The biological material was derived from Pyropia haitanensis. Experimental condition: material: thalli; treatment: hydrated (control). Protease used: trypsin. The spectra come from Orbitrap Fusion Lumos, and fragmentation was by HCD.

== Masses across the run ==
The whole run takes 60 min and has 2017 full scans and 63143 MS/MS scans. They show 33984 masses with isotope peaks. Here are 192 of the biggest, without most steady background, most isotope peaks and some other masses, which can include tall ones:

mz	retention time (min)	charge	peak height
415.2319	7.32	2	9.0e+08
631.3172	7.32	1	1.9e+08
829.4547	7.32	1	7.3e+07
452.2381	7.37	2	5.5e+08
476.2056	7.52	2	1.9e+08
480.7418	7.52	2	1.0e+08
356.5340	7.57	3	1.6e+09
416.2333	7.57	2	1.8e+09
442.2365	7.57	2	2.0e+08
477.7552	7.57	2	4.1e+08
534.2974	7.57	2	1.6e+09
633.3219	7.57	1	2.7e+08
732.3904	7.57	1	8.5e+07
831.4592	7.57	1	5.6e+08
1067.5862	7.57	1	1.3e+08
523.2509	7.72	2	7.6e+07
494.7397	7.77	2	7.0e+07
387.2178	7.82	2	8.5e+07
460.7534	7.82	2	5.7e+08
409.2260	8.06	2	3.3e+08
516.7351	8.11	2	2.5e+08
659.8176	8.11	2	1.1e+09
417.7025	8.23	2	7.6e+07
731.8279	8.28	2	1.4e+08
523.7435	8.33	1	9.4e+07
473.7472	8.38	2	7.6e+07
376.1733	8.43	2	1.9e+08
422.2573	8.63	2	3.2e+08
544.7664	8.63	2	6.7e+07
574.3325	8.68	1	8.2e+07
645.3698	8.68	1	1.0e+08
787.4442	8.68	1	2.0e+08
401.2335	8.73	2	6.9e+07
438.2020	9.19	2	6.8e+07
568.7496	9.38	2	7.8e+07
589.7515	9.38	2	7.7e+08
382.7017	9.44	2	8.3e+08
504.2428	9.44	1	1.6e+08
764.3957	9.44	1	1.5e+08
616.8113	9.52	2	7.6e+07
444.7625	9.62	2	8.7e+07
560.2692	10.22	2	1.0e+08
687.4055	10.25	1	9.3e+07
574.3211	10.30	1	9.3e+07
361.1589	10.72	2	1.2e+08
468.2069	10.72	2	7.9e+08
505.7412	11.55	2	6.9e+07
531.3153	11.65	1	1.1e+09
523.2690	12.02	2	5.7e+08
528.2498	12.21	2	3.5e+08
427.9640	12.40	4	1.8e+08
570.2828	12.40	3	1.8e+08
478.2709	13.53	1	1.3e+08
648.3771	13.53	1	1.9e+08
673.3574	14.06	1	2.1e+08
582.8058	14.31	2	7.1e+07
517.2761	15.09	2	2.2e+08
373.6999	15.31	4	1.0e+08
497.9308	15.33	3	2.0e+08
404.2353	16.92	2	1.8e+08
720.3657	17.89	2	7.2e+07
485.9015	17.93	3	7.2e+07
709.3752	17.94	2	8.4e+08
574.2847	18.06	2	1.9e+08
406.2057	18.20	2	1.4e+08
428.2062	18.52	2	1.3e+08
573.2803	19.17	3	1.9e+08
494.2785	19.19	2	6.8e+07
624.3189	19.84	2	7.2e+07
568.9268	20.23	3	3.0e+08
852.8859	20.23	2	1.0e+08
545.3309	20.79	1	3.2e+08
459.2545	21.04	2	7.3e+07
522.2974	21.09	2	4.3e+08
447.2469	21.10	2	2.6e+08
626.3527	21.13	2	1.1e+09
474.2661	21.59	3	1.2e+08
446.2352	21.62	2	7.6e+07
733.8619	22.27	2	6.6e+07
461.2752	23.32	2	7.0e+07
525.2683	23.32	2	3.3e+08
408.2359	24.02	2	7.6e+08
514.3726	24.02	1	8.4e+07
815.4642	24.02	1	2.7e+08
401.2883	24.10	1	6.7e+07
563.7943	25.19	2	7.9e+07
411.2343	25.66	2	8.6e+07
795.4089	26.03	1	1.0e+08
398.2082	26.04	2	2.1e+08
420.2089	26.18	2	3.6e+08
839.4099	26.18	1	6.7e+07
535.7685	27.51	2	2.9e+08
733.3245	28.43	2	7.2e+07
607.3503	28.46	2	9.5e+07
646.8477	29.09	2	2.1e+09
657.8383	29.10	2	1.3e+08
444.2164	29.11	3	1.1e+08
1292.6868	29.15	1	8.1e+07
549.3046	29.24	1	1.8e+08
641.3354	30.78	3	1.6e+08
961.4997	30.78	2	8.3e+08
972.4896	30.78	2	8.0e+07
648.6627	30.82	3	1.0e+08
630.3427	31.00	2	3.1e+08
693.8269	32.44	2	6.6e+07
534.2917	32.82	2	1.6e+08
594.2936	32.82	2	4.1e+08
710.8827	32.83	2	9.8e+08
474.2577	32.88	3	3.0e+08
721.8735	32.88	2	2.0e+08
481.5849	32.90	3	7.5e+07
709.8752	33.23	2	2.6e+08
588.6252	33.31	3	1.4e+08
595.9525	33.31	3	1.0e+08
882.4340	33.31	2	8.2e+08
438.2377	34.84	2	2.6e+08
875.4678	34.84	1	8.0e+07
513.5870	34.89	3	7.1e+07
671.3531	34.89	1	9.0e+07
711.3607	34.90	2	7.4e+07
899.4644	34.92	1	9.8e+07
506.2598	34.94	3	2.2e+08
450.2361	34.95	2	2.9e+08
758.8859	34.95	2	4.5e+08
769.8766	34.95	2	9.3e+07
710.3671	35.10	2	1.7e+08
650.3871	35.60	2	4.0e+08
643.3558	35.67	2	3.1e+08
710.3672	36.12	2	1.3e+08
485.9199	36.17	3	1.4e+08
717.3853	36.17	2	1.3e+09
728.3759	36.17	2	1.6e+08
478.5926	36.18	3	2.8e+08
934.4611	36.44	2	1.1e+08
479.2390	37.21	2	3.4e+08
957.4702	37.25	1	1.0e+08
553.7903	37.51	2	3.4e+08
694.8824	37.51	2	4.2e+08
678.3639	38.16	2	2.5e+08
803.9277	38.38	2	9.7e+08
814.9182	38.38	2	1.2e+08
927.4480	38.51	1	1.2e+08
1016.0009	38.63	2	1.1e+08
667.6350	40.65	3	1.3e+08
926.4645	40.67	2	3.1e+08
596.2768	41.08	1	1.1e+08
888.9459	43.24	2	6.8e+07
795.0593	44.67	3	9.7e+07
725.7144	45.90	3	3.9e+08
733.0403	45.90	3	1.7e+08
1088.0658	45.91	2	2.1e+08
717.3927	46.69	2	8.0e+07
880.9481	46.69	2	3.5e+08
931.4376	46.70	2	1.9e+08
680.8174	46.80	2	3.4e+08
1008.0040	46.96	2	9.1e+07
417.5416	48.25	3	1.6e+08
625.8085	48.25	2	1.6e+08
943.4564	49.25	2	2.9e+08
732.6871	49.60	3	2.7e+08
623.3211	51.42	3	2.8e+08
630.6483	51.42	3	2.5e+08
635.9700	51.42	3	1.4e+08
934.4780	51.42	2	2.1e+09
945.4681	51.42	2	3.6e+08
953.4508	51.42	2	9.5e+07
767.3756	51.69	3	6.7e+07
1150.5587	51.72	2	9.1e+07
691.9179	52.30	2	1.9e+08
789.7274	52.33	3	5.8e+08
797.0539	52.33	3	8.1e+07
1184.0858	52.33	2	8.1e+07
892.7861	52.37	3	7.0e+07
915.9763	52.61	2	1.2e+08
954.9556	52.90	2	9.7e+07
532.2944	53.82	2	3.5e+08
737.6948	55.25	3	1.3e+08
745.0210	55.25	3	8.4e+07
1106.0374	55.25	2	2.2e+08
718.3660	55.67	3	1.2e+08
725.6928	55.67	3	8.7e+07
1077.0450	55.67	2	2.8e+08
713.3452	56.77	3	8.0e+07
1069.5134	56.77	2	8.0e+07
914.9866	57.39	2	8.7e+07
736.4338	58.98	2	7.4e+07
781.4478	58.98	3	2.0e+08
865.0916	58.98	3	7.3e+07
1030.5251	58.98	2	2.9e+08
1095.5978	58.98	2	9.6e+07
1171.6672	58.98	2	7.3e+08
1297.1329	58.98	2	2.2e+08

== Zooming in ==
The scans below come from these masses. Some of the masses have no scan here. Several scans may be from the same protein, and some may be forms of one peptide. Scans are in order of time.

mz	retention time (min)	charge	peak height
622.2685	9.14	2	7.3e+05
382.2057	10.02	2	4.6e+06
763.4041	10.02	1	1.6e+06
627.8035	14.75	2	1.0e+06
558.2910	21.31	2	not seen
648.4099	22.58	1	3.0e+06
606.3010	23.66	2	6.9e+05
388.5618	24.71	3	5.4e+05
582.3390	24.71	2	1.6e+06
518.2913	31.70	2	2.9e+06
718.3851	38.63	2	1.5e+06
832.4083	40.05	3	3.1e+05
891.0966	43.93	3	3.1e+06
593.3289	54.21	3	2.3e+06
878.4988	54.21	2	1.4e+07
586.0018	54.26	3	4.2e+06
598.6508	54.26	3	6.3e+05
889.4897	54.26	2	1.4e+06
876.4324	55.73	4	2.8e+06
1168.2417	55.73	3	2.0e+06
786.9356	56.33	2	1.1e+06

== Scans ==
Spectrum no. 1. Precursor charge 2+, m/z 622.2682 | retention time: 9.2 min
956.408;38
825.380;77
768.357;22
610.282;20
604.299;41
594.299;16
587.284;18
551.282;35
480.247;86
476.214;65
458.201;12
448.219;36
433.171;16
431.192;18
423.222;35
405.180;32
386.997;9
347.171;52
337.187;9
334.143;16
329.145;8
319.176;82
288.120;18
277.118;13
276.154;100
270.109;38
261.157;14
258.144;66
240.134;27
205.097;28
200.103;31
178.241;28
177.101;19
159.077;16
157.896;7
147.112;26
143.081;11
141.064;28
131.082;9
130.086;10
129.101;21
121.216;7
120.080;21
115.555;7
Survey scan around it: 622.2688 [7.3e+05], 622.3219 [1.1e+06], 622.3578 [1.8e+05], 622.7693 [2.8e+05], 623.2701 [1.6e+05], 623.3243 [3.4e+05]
Shortlist:
1. GTEMGGTGEYNK - firm, 99%
From: Uncharacterized protein (I4F81_003507, A0ACC3BT82, Pyropia yezoensis)
Labelled peaks: 825.380 y8, 956.408 y9, 270.109 b3-H2O, 141.064 b2-H2O, 147.112 y1, 768.357 y7, 129.101 y1-H2O, 610.282 y5, 288.120 b3, 159.077 b2, 261.157 y2, 130.086 y1-NH3, 131.082 a2

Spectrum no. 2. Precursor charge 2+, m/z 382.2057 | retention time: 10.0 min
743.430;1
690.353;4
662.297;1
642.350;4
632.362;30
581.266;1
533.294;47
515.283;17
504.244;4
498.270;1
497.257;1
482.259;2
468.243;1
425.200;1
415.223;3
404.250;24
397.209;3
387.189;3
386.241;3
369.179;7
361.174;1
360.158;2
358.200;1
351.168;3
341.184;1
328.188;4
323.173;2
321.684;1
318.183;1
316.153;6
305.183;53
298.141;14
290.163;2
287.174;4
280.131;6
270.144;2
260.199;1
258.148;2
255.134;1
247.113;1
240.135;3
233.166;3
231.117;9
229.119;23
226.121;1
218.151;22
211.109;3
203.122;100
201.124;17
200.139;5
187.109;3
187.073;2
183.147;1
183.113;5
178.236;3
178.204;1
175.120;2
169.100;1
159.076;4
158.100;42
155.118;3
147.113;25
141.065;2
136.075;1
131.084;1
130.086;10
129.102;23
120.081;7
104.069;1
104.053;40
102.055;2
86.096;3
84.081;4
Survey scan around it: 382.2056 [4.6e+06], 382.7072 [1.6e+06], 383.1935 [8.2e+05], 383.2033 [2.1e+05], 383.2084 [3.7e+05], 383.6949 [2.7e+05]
Shortlist:
1. MVEVSAK - firm, 99%
From: Uncharacterized protein (I4F81_008456, A0ACC3C727, Pyropia yezoensis)
Labelled peaks: 203.122 a2, 305.183 y3, 533.294 y5, 104.053 imm(M), 632.362 y6, 147.113 y1, 404.250 y4, 129.102 y1-H2O, 229.119 int(VE), 218.151 y2, 201.124 y2-NH3, 515.283 y5-H2O, 298.141 int(EVS-H2O), 130.086 y1-NH3, 231.117 b2, 316.153 int(EVS), 200.139 y2-H2O, 328.188 int(VEV), 84.081 imm(K-NH3), 159.076 int(SA), 287.174 y3-H2O, 211.109 int(VE-H2O), 387.189 int(EVSA), 187.109 int(VS), 386.241 y4-H2O, 141.065 int(SA-H2O), 360.158 b3, 258.148 y5-H2O++, 102.055 imm(E)

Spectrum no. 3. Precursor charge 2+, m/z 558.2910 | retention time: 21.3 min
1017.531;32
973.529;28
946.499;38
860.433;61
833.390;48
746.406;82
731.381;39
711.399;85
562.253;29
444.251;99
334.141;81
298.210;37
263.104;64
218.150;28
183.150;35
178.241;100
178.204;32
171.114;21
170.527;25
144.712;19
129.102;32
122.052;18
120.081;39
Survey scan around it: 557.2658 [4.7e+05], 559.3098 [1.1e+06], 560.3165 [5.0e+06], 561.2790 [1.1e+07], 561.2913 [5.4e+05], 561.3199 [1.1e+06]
Shortlist:
1. FDAAPAVPEAK - good, 90%
From: Uncharacterized protein (I4F81_008567, A0ACC3C793, Pyropia yezoensis)
Labelled peaks: 444.251 y4, 711.399 y7, 334.141 b3, 263.104 b2, 120.081 imm(F), 129.102 y1-H2O, 218.150 y2

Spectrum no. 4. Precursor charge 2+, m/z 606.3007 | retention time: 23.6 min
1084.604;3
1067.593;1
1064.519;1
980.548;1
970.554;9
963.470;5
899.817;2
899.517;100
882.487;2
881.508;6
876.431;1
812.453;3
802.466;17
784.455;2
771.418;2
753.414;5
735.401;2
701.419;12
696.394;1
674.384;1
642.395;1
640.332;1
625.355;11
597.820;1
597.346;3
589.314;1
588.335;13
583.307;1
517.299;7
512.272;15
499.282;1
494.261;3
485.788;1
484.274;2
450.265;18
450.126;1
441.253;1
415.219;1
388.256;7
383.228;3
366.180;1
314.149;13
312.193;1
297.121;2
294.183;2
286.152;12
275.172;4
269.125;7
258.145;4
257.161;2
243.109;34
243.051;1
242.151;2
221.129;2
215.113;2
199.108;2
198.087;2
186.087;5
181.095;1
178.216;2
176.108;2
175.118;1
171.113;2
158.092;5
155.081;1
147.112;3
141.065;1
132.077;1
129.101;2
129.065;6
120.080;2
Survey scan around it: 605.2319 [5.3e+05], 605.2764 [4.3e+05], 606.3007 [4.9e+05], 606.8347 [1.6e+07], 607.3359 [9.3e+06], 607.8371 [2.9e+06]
Shortlist:
1. FTSSDTLDAVR - good, 90%
From: Uncharacterized protein (I4F81_004474, A0ACC3BW26, Pyropia yezoensis)
Labelled peaks: 158.092 y1-NH3, 963.470 y9, 257.161 y2-NH3, 221.129 a2, 120.080 imm(F), 175.118 y1, 1064.519 y10, 876.431 y8, 674.384 y6
Probably mixed in: GANAPTLAEIQK [z=2] - 129.065 b2, 147.112 y1, 243.109 b3, 275.172 y2, 388.256 y3, 517.299 y4, 588.335 y5, 701.419 y6, 802.466 y7, 899.517 y8, 970.554 y9

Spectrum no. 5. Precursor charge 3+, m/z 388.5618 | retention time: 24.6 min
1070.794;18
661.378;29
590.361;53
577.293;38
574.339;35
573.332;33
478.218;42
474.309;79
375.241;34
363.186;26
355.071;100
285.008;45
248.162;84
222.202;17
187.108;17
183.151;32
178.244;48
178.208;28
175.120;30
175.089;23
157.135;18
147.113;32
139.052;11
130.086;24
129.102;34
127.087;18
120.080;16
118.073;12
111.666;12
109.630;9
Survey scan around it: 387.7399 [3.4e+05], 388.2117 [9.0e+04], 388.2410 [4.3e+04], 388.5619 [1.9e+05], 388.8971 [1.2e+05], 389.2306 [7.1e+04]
Shortlist:
1. KFVVIVDDTK - firm, 99%
From: Uncharacterized protein (I4F81_008456, A0ACC3C727, Pyropia yezoensis)
Labelled peaks: 248.162 y2, 474.309 b4, 478.218 y4, 577.293 y5, 129.102 y1-H2O, 375.241 b3, 147.113 y1, 363.186 y3, 130.086 y1-NH3, 120.080 imm(F)

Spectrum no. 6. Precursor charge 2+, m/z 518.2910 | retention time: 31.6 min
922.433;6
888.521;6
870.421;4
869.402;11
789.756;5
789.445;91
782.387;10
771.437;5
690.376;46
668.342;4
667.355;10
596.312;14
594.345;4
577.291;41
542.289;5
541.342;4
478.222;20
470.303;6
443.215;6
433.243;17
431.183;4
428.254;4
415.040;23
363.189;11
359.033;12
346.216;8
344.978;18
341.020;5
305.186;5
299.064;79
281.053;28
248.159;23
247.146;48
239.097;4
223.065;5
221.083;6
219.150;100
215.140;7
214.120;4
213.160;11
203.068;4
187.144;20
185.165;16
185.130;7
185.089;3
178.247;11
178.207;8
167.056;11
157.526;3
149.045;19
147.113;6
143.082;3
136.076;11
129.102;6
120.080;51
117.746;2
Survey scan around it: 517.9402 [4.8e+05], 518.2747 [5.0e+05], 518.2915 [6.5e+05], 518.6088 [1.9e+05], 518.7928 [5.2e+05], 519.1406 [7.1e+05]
Against scan 5, the neutral mass is about 128.10 Da lighter. Recurring here: that scan's y1, y2, y3, y4 and y5. Shifted by that mass: that scan's b3 to 247.146 (b2 here), b4 to 346.216 (b3 here).
Shortlist:
1. FVVIVDDTK - firm, 99%
From: Uncharacterized protein (I4F81_008456, A0ACC3C727, Pyropia yezoensis)
Labelled peaks: 219.150 a2, 789.445 y7, 120.080 imm(F), 247.146 b2, 690.376 y6, 577.291 y5, 248.159 y2, 478.222 y4, 363.189 y3, 346.216 b3, 888.521 y8, 147.113 y1, 129.102 y1-H2O, 443.215 int(IVDD), 771.437 y7-H2O, 431.183 int(VDDT)
Probably mixed in: TLIAAAAASDAYGAGTK [z=3] - 215.140 b2, 305.186 y3, 433.243 y5, 470.303 b5, 541.342 b6, 596.312 y6

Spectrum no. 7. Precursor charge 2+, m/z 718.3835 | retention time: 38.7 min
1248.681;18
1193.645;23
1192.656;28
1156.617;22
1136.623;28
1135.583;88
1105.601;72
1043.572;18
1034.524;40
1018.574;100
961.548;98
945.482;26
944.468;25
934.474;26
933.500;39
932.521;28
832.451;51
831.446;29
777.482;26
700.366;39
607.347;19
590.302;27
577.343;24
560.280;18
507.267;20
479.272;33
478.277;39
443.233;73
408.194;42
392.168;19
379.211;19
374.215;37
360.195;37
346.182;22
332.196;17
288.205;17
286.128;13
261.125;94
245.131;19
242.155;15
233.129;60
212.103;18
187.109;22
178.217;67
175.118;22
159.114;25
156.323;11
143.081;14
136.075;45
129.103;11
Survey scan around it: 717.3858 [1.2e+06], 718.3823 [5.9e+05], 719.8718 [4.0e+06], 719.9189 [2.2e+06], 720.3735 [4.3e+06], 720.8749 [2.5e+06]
Shortlist:
1. AATSSGPSSLVVFGR - firm, 99%
From: Uncharacterized protein (I4F81_006105, A0ACC3BZZ4, Pyropia yezoensis)
Labelled peaks: 1018.574 y10, 961.548 y9, 1105.601 y11, 478.277 y4, 1192.656 y12, 577.343 y5, 175.118 y1, 379.211 y3, 143.081 b2

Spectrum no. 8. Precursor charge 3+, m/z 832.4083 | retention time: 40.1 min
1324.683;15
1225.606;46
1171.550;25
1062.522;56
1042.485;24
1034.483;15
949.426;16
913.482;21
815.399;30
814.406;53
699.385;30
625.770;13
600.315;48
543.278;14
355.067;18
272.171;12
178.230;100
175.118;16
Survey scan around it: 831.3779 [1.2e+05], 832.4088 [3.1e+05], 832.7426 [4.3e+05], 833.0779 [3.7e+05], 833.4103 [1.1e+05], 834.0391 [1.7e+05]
Shortlist:
1. SVAVHPDADGLYVEEVDVGEAAPR - good, 90%
From: Uncharacterized protein (I4F81_008456, A0ACC3C727, Pyropia yezoensis)
Labelled peaks: 1062.522 b11, 814.406 y8, 600.315 y6, 1225.606 b12, 699.385 y7, 1171.550 y11, 913.482 y9, 175.118 y1, 949.426 b10, 543.278 y5, 272.171 y2

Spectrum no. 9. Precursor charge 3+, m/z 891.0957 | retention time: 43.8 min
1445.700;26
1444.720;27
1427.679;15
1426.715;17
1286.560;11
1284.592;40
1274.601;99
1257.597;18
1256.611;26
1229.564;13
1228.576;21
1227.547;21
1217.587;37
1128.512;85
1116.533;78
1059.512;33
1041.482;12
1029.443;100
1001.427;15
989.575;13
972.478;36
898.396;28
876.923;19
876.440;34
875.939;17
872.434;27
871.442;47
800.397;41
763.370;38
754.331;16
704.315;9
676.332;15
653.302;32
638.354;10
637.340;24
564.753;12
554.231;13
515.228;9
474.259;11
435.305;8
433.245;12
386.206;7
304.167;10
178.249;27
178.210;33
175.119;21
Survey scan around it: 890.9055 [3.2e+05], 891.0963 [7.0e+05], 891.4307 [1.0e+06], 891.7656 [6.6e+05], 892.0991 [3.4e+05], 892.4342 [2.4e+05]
Shortlist:
1. SVDDHVTSGMVVGLGTGSTAYYAVER - firm, 99%
From: Uncharacterized protein (I4F81_008456, A0ACC3C727, Pyropia yezoensis)
Labelled peaks: 1029.443 b10, 1274.601 y12, 1128.512 b11, 1116.533 y10, 871.442 y7, 800.397 y6, 1284.592 b13, 1217.587 y11, 972.478 y8, 1059.512 y9, 898.396 b9, 1444.720 y14, 1256.611 y12-H2O, 637.340 y5, 1227.547 b12, 175.119 y1, 1257.597 y12-NH3, 1426.715 y14-H2O, 754.331 b7, 1427.679 y14-NH3, 554.231 b5, 564.753 b11++, 1041.482 y9-H2O, 474.259 y4, 304.167 y2, 515.228 b10++, 386.206 y3-NH3

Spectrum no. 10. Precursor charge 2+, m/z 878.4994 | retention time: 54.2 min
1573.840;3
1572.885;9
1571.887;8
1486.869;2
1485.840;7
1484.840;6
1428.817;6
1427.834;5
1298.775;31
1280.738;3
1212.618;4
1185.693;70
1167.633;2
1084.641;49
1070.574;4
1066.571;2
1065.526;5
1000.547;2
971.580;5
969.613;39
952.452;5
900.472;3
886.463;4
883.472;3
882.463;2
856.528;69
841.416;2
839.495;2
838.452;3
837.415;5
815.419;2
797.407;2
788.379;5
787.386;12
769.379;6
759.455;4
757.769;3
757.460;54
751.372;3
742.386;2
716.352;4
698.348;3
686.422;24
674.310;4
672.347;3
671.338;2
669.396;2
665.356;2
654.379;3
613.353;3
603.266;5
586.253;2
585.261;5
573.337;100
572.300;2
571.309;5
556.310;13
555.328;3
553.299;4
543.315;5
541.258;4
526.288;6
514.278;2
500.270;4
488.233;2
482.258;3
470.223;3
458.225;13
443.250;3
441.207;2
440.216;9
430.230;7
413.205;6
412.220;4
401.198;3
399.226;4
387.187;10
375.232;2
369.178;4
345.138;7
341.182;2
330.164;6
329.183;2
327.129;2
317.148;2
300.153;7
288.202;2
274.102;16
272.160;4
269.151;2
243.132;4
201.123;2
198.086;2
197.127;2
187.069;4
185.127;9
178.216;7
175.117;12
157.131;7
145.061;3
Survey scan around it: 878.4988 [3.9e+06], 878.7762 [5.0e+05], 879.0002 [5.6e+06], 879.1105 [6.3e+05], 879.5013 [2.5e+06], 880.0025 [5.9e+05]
Shortlist:
1. LASGELTDIVAIPTSIR - firm, 99%
From: Uncharacterized protein (I4F81_008456, A0ACC3C727, Pyropia yezoensis)
Labelled peaks: 573.337 y5, 1185.693 y11, 856.528 y8, 757.460 y7, 1084.641 y10, 969.613 y9, 1298.775 y12, 686.422 y6, 274.102 int(SGE), 458.225 b5, 556.310 y5-NH3, 175.117 y1, 787.386 b8, 387.187 int(SGEL), 440.216 b5-H2O, 185.127 b2, 1572.885 y15 13C, 1571.887 y15, 157.131 a2, 1485.840 y14 13C, 430.230 a5, 1484.840 y14, 330.164 int(LTD), 769.379 b8-H2O, 543.315 a6, 571.309 b6, 553.299 b6-H2O, 1070.574 b11, 272.160 b3, 399.226 int(DIVA), 555.328 y5-H2O, 900.472 b9, 883.472 b9-H2O 13C, 145.061 int(SG), 443.250 int(LTDI), 669.396 y6-NH3, 288.202 y2, 882.463 b9-H2O, 839.495 y8-NH3, 375.232 y3, 329.183 b4, 201.123 int(SI)

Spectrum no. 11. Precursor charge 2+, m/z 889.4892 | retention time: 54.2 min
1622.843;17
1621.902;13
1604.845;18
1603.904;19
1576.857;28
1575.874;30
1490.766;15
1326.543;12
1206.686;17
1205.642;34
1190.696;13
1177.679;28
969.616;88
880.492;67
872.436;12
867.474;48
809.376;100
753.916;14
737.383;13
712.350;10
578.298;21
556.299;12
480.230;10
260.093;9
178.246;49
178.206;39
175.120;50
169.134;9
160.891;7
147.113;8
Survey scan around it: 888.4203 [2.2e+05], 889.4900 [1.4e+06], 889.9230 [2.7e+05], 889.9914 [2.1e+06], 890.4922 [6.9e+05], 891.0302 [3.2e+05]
Shortlist: unknown

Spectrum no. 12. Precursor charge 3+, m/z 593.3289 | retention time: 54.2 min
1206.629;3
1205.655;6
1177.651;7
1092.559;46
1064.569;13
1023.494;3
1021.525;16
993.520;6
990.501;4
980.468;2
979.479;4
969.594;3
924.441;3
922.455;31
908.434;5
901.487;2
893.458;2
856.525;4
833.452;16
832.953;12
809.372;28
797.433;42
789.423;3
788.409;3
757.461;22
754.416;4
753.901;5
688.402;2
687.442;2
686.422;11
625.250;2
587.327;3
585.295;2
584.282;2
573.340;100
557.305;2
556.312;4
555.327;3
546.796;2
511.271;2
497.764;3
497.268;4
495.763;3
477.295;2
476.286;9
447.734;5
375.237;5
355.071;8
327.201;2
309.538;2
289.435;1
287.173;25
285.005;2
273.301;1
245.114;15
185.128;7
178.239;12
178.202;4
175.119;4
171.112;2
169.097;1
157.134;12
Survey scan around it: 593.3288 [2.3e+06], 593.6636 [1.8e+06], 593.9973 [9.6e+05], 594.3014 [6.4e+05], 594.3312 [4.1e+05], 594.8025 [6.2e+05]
Relative to scan 10, this peptide measures about 21.98 Da heavier. Recurring here: scan 10's b2, y1, y3, y5, y6, y7 and y8. Shifted by that mass: scan 10's b8 to 809.372, b9 to 922.455, b11 to 1092.559.
Shortlist:
1. LASGELTDIVAIPTSIR + a sodium ion in place of a proton (+21.982 Da) (site open) - good, 90%
From: Uncharacterized protein (I4F81_008456, A0ACC3C727, Pyropia yezoensis)
Labelled peaks: 573.340 y5, 1092.559 b11, 797.433 y15++, 922.455 b9, 809.372 b8, 287.173 y5++, 757.461 y7, 833.452 y16++ 13C, 1021.525 b10, 1064.569 a11, 832.953 y16++, 157.134 a2, 686.422 y6, 476.286 y4, 185.128 b2, 1177.651 a12, 1205.655 b12, 375.237 y3, 856.525 y8, 556.312 y5-NH3, 175.119 y1, 555.327 y5-H2O, 587.327 parent-H2O+++, 171.112 int(VA)

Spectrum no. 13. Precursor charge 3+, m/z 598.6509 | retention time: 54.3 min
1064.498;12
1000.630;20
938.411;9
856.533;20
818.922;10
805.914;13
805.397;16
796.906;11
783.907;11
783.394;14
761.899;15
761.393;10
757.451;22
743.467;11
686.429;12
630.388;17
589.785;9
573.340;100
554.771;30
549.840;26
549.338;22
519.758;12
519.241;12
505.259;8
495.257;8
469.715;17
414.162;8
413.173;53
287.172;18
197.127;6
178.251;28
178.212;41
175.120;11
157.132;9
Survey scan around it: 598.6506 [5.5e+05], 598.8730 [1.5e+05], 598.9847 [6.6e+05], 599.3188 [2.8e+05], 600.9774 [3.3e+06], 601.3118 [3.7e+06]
Shortlist:
1. LASGELTDIVAIPTSIR plus a calcium ion in place of two protons (+37.947 Da), site not determined - tentative, 40%
From: Uncharacterized protein (I4F81_008456, A0ACC3C727, Pyropia yezoensis), if the peptide is right
Labelled peaks: 573.340 y5, 757.451 y7, 856.533 y8, 287.172 y5++, 805.397 y15++, 761.899 y14++, 686.429 y6, 175.120 y1, 796.906 y15-NH3++, 157.132 a2, 938.411 b9

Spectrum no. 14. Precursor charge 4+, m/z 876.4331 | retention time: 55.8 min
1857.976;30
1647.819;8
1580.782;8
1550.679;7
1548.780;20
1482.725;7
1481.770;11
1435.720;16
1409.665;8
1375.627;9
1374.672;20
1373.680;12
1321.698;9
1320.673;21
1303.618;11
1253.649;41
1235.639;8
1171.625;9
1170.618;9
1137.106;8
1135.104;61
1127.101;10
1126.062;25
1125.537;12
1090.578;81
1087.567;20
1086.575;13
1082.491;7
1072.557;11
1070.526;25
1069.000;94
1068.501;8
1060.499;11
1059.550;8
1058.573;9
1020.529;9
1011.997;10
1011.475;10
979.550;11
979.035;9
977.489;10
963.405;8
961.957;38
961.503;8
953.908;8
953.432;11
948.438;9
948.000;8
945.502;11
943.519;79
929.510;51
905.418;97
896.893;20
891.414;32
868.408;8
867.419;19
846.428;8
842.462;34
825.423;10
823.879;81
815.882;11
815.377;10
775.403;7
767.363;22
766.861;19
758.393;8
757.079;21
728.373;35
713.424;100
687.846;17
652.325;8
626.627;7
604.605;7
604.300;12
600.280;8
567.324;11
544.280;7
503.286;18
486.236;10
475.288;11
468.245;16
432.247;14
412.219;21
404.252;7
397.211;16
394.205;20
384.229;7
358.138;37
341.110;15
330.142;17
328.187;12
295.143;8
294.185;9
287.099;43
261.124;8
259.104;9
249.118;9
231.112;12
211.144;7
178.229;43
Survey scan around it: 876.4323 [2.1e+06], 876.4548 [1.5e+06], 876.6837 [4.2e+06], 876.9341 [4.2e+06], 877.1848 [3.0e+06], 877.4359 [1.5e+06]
Shortlist:
1. VRDDGGKPYVTDNDNYIVDLYFTEPIADAVK - firm, 99%
From: Uncharacterized protein (I4F81_008456, A0ACC3C727, Pyropia yezoensis)
Labelled peaks: 713.424 y7, 905.418 b16++, 1069.000 b19++, 1090.578 y10, 823.879 b15++, 943.519 y9, 1253.649 y11, 961.957 b17++, 728.373 b7, 842.462 y8, 1070.526 b10-NH3, 767.363 b14++ 13C, 1087.567 b10, 896.893 b16-NH3++, 766.861 b14++, 503.286 y5, 397.211 int(PIAD), 468.245 int(PIADA), 432.247 y4, 328.187 int(IVD), 1125.537 b20++, 815.882 b15-NH3++ 13C, 1072.557 y10-H2O, 1060.499 b19-NH3++, 1303.618 b12, 953.432 b17-NH3++, 1481.770 y13, 1011.475 b18++, 825.423 b8, 815.377 b15-NH3++, 977.489 y17-NH3++, 486.236 b4, 1171.625 b11-H2O 13C, 1170.618 b11-H2O, 1235.639 y11-H2O, 600.280 b6, 261.124 int(PY), 652.325 b12++, 211.144 int(PI), 544.280 b10++

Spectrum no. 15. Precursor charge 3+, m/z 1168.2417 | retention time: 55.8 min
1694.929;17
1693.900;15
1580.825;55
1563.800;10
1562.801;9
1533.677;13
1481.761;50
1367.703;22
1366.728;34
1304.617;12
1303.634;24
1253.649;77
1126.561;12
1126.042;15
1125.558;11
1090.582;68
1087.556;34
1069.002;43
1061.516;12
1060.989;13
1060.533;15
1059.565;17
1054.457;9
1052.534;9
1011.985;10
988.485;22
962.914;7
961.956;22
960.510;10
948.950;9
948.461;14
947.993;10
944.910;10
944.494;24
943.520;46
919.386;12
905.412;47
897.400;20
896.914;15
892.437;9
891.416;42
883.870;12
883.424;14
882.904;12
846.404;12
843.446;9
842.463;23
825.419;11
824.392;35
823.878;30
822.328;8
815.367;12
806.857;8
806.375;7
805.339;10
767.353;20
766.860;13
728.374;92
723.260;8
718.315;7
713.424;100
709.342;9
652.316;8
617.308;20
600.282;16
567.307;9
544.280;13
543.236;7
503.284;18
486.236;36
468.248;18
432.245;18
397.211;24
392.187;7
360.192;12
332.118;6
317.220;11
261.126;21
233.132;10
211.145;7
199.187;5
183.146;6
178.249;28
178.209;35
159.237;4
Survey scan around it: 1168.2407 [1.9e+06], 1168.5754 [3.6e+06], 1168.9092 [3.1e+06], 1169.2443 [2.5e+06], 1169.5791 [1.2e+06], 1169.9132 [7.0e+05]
The same neutral mass as scan 14, in a different charge state and at about the same time. Recurring here: scan 14's y4, y5, y7, y8, y9, y10, y11 and y13.
Shortlist:
1. VRDDGGKPYVTDNDNYIVDLYFTEPIADAVK - firm, 99%
From: Uncharacterized protein (I4F81_008456, A0ACC3C727, Pyropia yezoensis)
Labelled peaks: 713.424 y7, 728.374 b7, 1253.649 y11, 1090.582 y10, 1580.825 y14, 1481.761 y13, 905.412 b16++, 943.520 y9, 1069.002 b19++, 486.236 b4, 1366.728 y12, 1087.556 b10, 823.878 b15++, 1303.634 b12, 397.211 int(PIAD), 842.463 y8, 988.485 b9, 961.956 b17++, 261.126 int(PY), 503.284 y5, 468.248 int(PIADA), 432.245 y4, 1059.565 a10, 600.282 b6, 1693.900 y15, 544.280 b10++, 766.860 b14++, 815.367 b15-NH3++, 360.192 int(PYV), 1125.558 b20++, 317.220 y3, 825.419 b8, 1563.800 y14-NH3, 709.342 b13++, 1562.801 y14-H2O, 652.316 b12++, 211.145 int(PI)

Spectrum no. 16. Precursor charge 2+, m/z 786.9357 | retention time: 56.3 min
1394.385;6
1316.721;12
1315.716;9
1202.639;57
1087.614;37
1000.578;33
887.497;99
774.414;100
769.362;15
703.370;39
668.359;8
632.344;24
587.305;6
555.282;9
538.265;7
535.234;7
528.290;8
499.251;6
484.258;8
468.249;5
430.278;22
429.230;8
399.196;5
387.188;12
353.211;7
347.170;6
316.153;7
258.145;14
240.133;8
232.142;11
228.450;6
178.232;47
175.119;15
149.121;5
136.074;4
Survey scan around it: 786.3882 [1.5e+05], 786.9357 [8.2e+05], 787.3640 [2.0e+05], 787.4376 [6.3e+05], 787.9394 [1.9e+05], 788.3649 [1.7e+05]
Shortlist:
1. VGTLDSLIAASDALAR - firm, 99%
From: Uncharacterized protein (I4F81_004474, A0ACC3BW26, Pyropia yezoensis)
Labelled peaks: 774.414 y8, 887.497 y9, 1202.639 y12, 703.370 y7, 1087.614 y11, 1000.578 y10, 632.344 y6, 430.278 y4, 175.119 y1, 258.145 b3, 387.188 int(GTLD), 1316.721 y13 13C, 555.282 b6-H2O, 1315.716 y13, 240.133 b3-H2O, 668.359 b7-H2O, 316.153 int(LDS), 468.249 b5-H2O

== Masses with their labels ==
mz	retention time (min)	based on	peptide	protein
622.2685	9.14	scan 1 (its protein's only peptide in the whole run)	GTEMGGTGEYNK	Uncharacterized protein (A0ACC3BT82) (rests on one peptide)
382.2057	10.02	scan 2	MVEVSAK	Uncharacterized protein (A0ACC3C727)
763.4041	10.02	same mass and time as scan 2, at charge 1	MVEVSAK	Uncharacterized protein (A0ACC3C727)
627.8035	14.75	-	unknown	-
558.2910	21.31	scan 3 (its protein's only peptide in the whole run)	FDAAPAVPEAK	Uncharacterized protein (A0ACC3C793) (rests on one peptide)
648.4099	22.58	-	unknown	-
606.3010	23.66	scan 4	FTSSDTLDAVR	Uncharacterized protein (A0ACC3BW26)
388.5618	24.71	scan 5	KFVVIVDDTK	Uncharacterized protein (A0ACC3C727)
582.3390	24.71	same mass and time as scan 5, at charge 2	KFVVIVDDTK	Uncharacterized protein (A0ACC3C727)
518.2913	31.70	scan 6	FVVIVDDTK	Uncharacterized protein (A0ACC3C727)
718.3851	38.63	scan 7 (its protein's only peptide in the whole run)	AATSSGPSSLVVFGR	Uncharacterized protein (A0ACC3BZZ4) (rests on one peptide)
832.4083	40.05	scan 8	SVAVHPDADGLYVEEVDVGEAAPR	Uncharacterized protein (A0ACC3C727)
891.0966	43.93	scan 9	SVDDHVTSGMVVGLGTGSTAYYAVER	Uncharacterized protein (A0ACC3C727)
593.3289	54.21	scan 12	LASGELTDIVAIPTSIR + a sodium ion in place of a proton (+21.982 Da) (site open)	Uncharacterized protein (A0ACC3C727)
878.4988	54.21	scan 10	LASGELTDIVAIPTSIR	Uncharacterized protein (A0ACC3C727)
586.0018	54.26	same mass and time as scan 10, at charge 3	LASGELTDIVAIPTSIR	Uncharacterized protein (A0ACC3C727)
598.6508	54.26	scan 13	LASGELTDIVAIPTSIR with a calcium ion in place of two protons (+37.947 Da) (unlocalised) (only a guess)	Uncharacterized protein (A0ACC3C727), if the peptide is right
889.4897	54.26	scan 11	unknown	-
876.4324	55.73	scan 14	VRDDGGKPYVTDNDNYIVDLYFTEPIADAVK	Uncharacterized protein (A0ACC3C727)
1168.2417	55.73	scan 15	VRDDGGKPYVTDNDNYIVDLYFTEPIADAVK	Uncharacterized protein (A0ACC3C727)
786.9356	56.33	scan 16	VGTLDSLIAASDALAR	Uncharacterized protein (A0ACC3BW26)

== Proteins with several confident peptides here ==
- Scans 2, 5, 6, 8, 9, 10, 12, 14 and 15: 7 peptides of Uncharacterized protein (I4F81_008456, A0ACC3C727, Pyropia yezoensis). These scans cover residues 15-40, 45-61, 111-127, 167-197 and 444-467 of its 600 residues. Scan 13 may belong here too.
- Scans 4 and 16: 2 peptides of Uncharacterized protein (I4F81_004474, A0ACC3BW26, Pyropia yezoensis). These scans cover residues 57-72 and 120-130 of its 407 residues.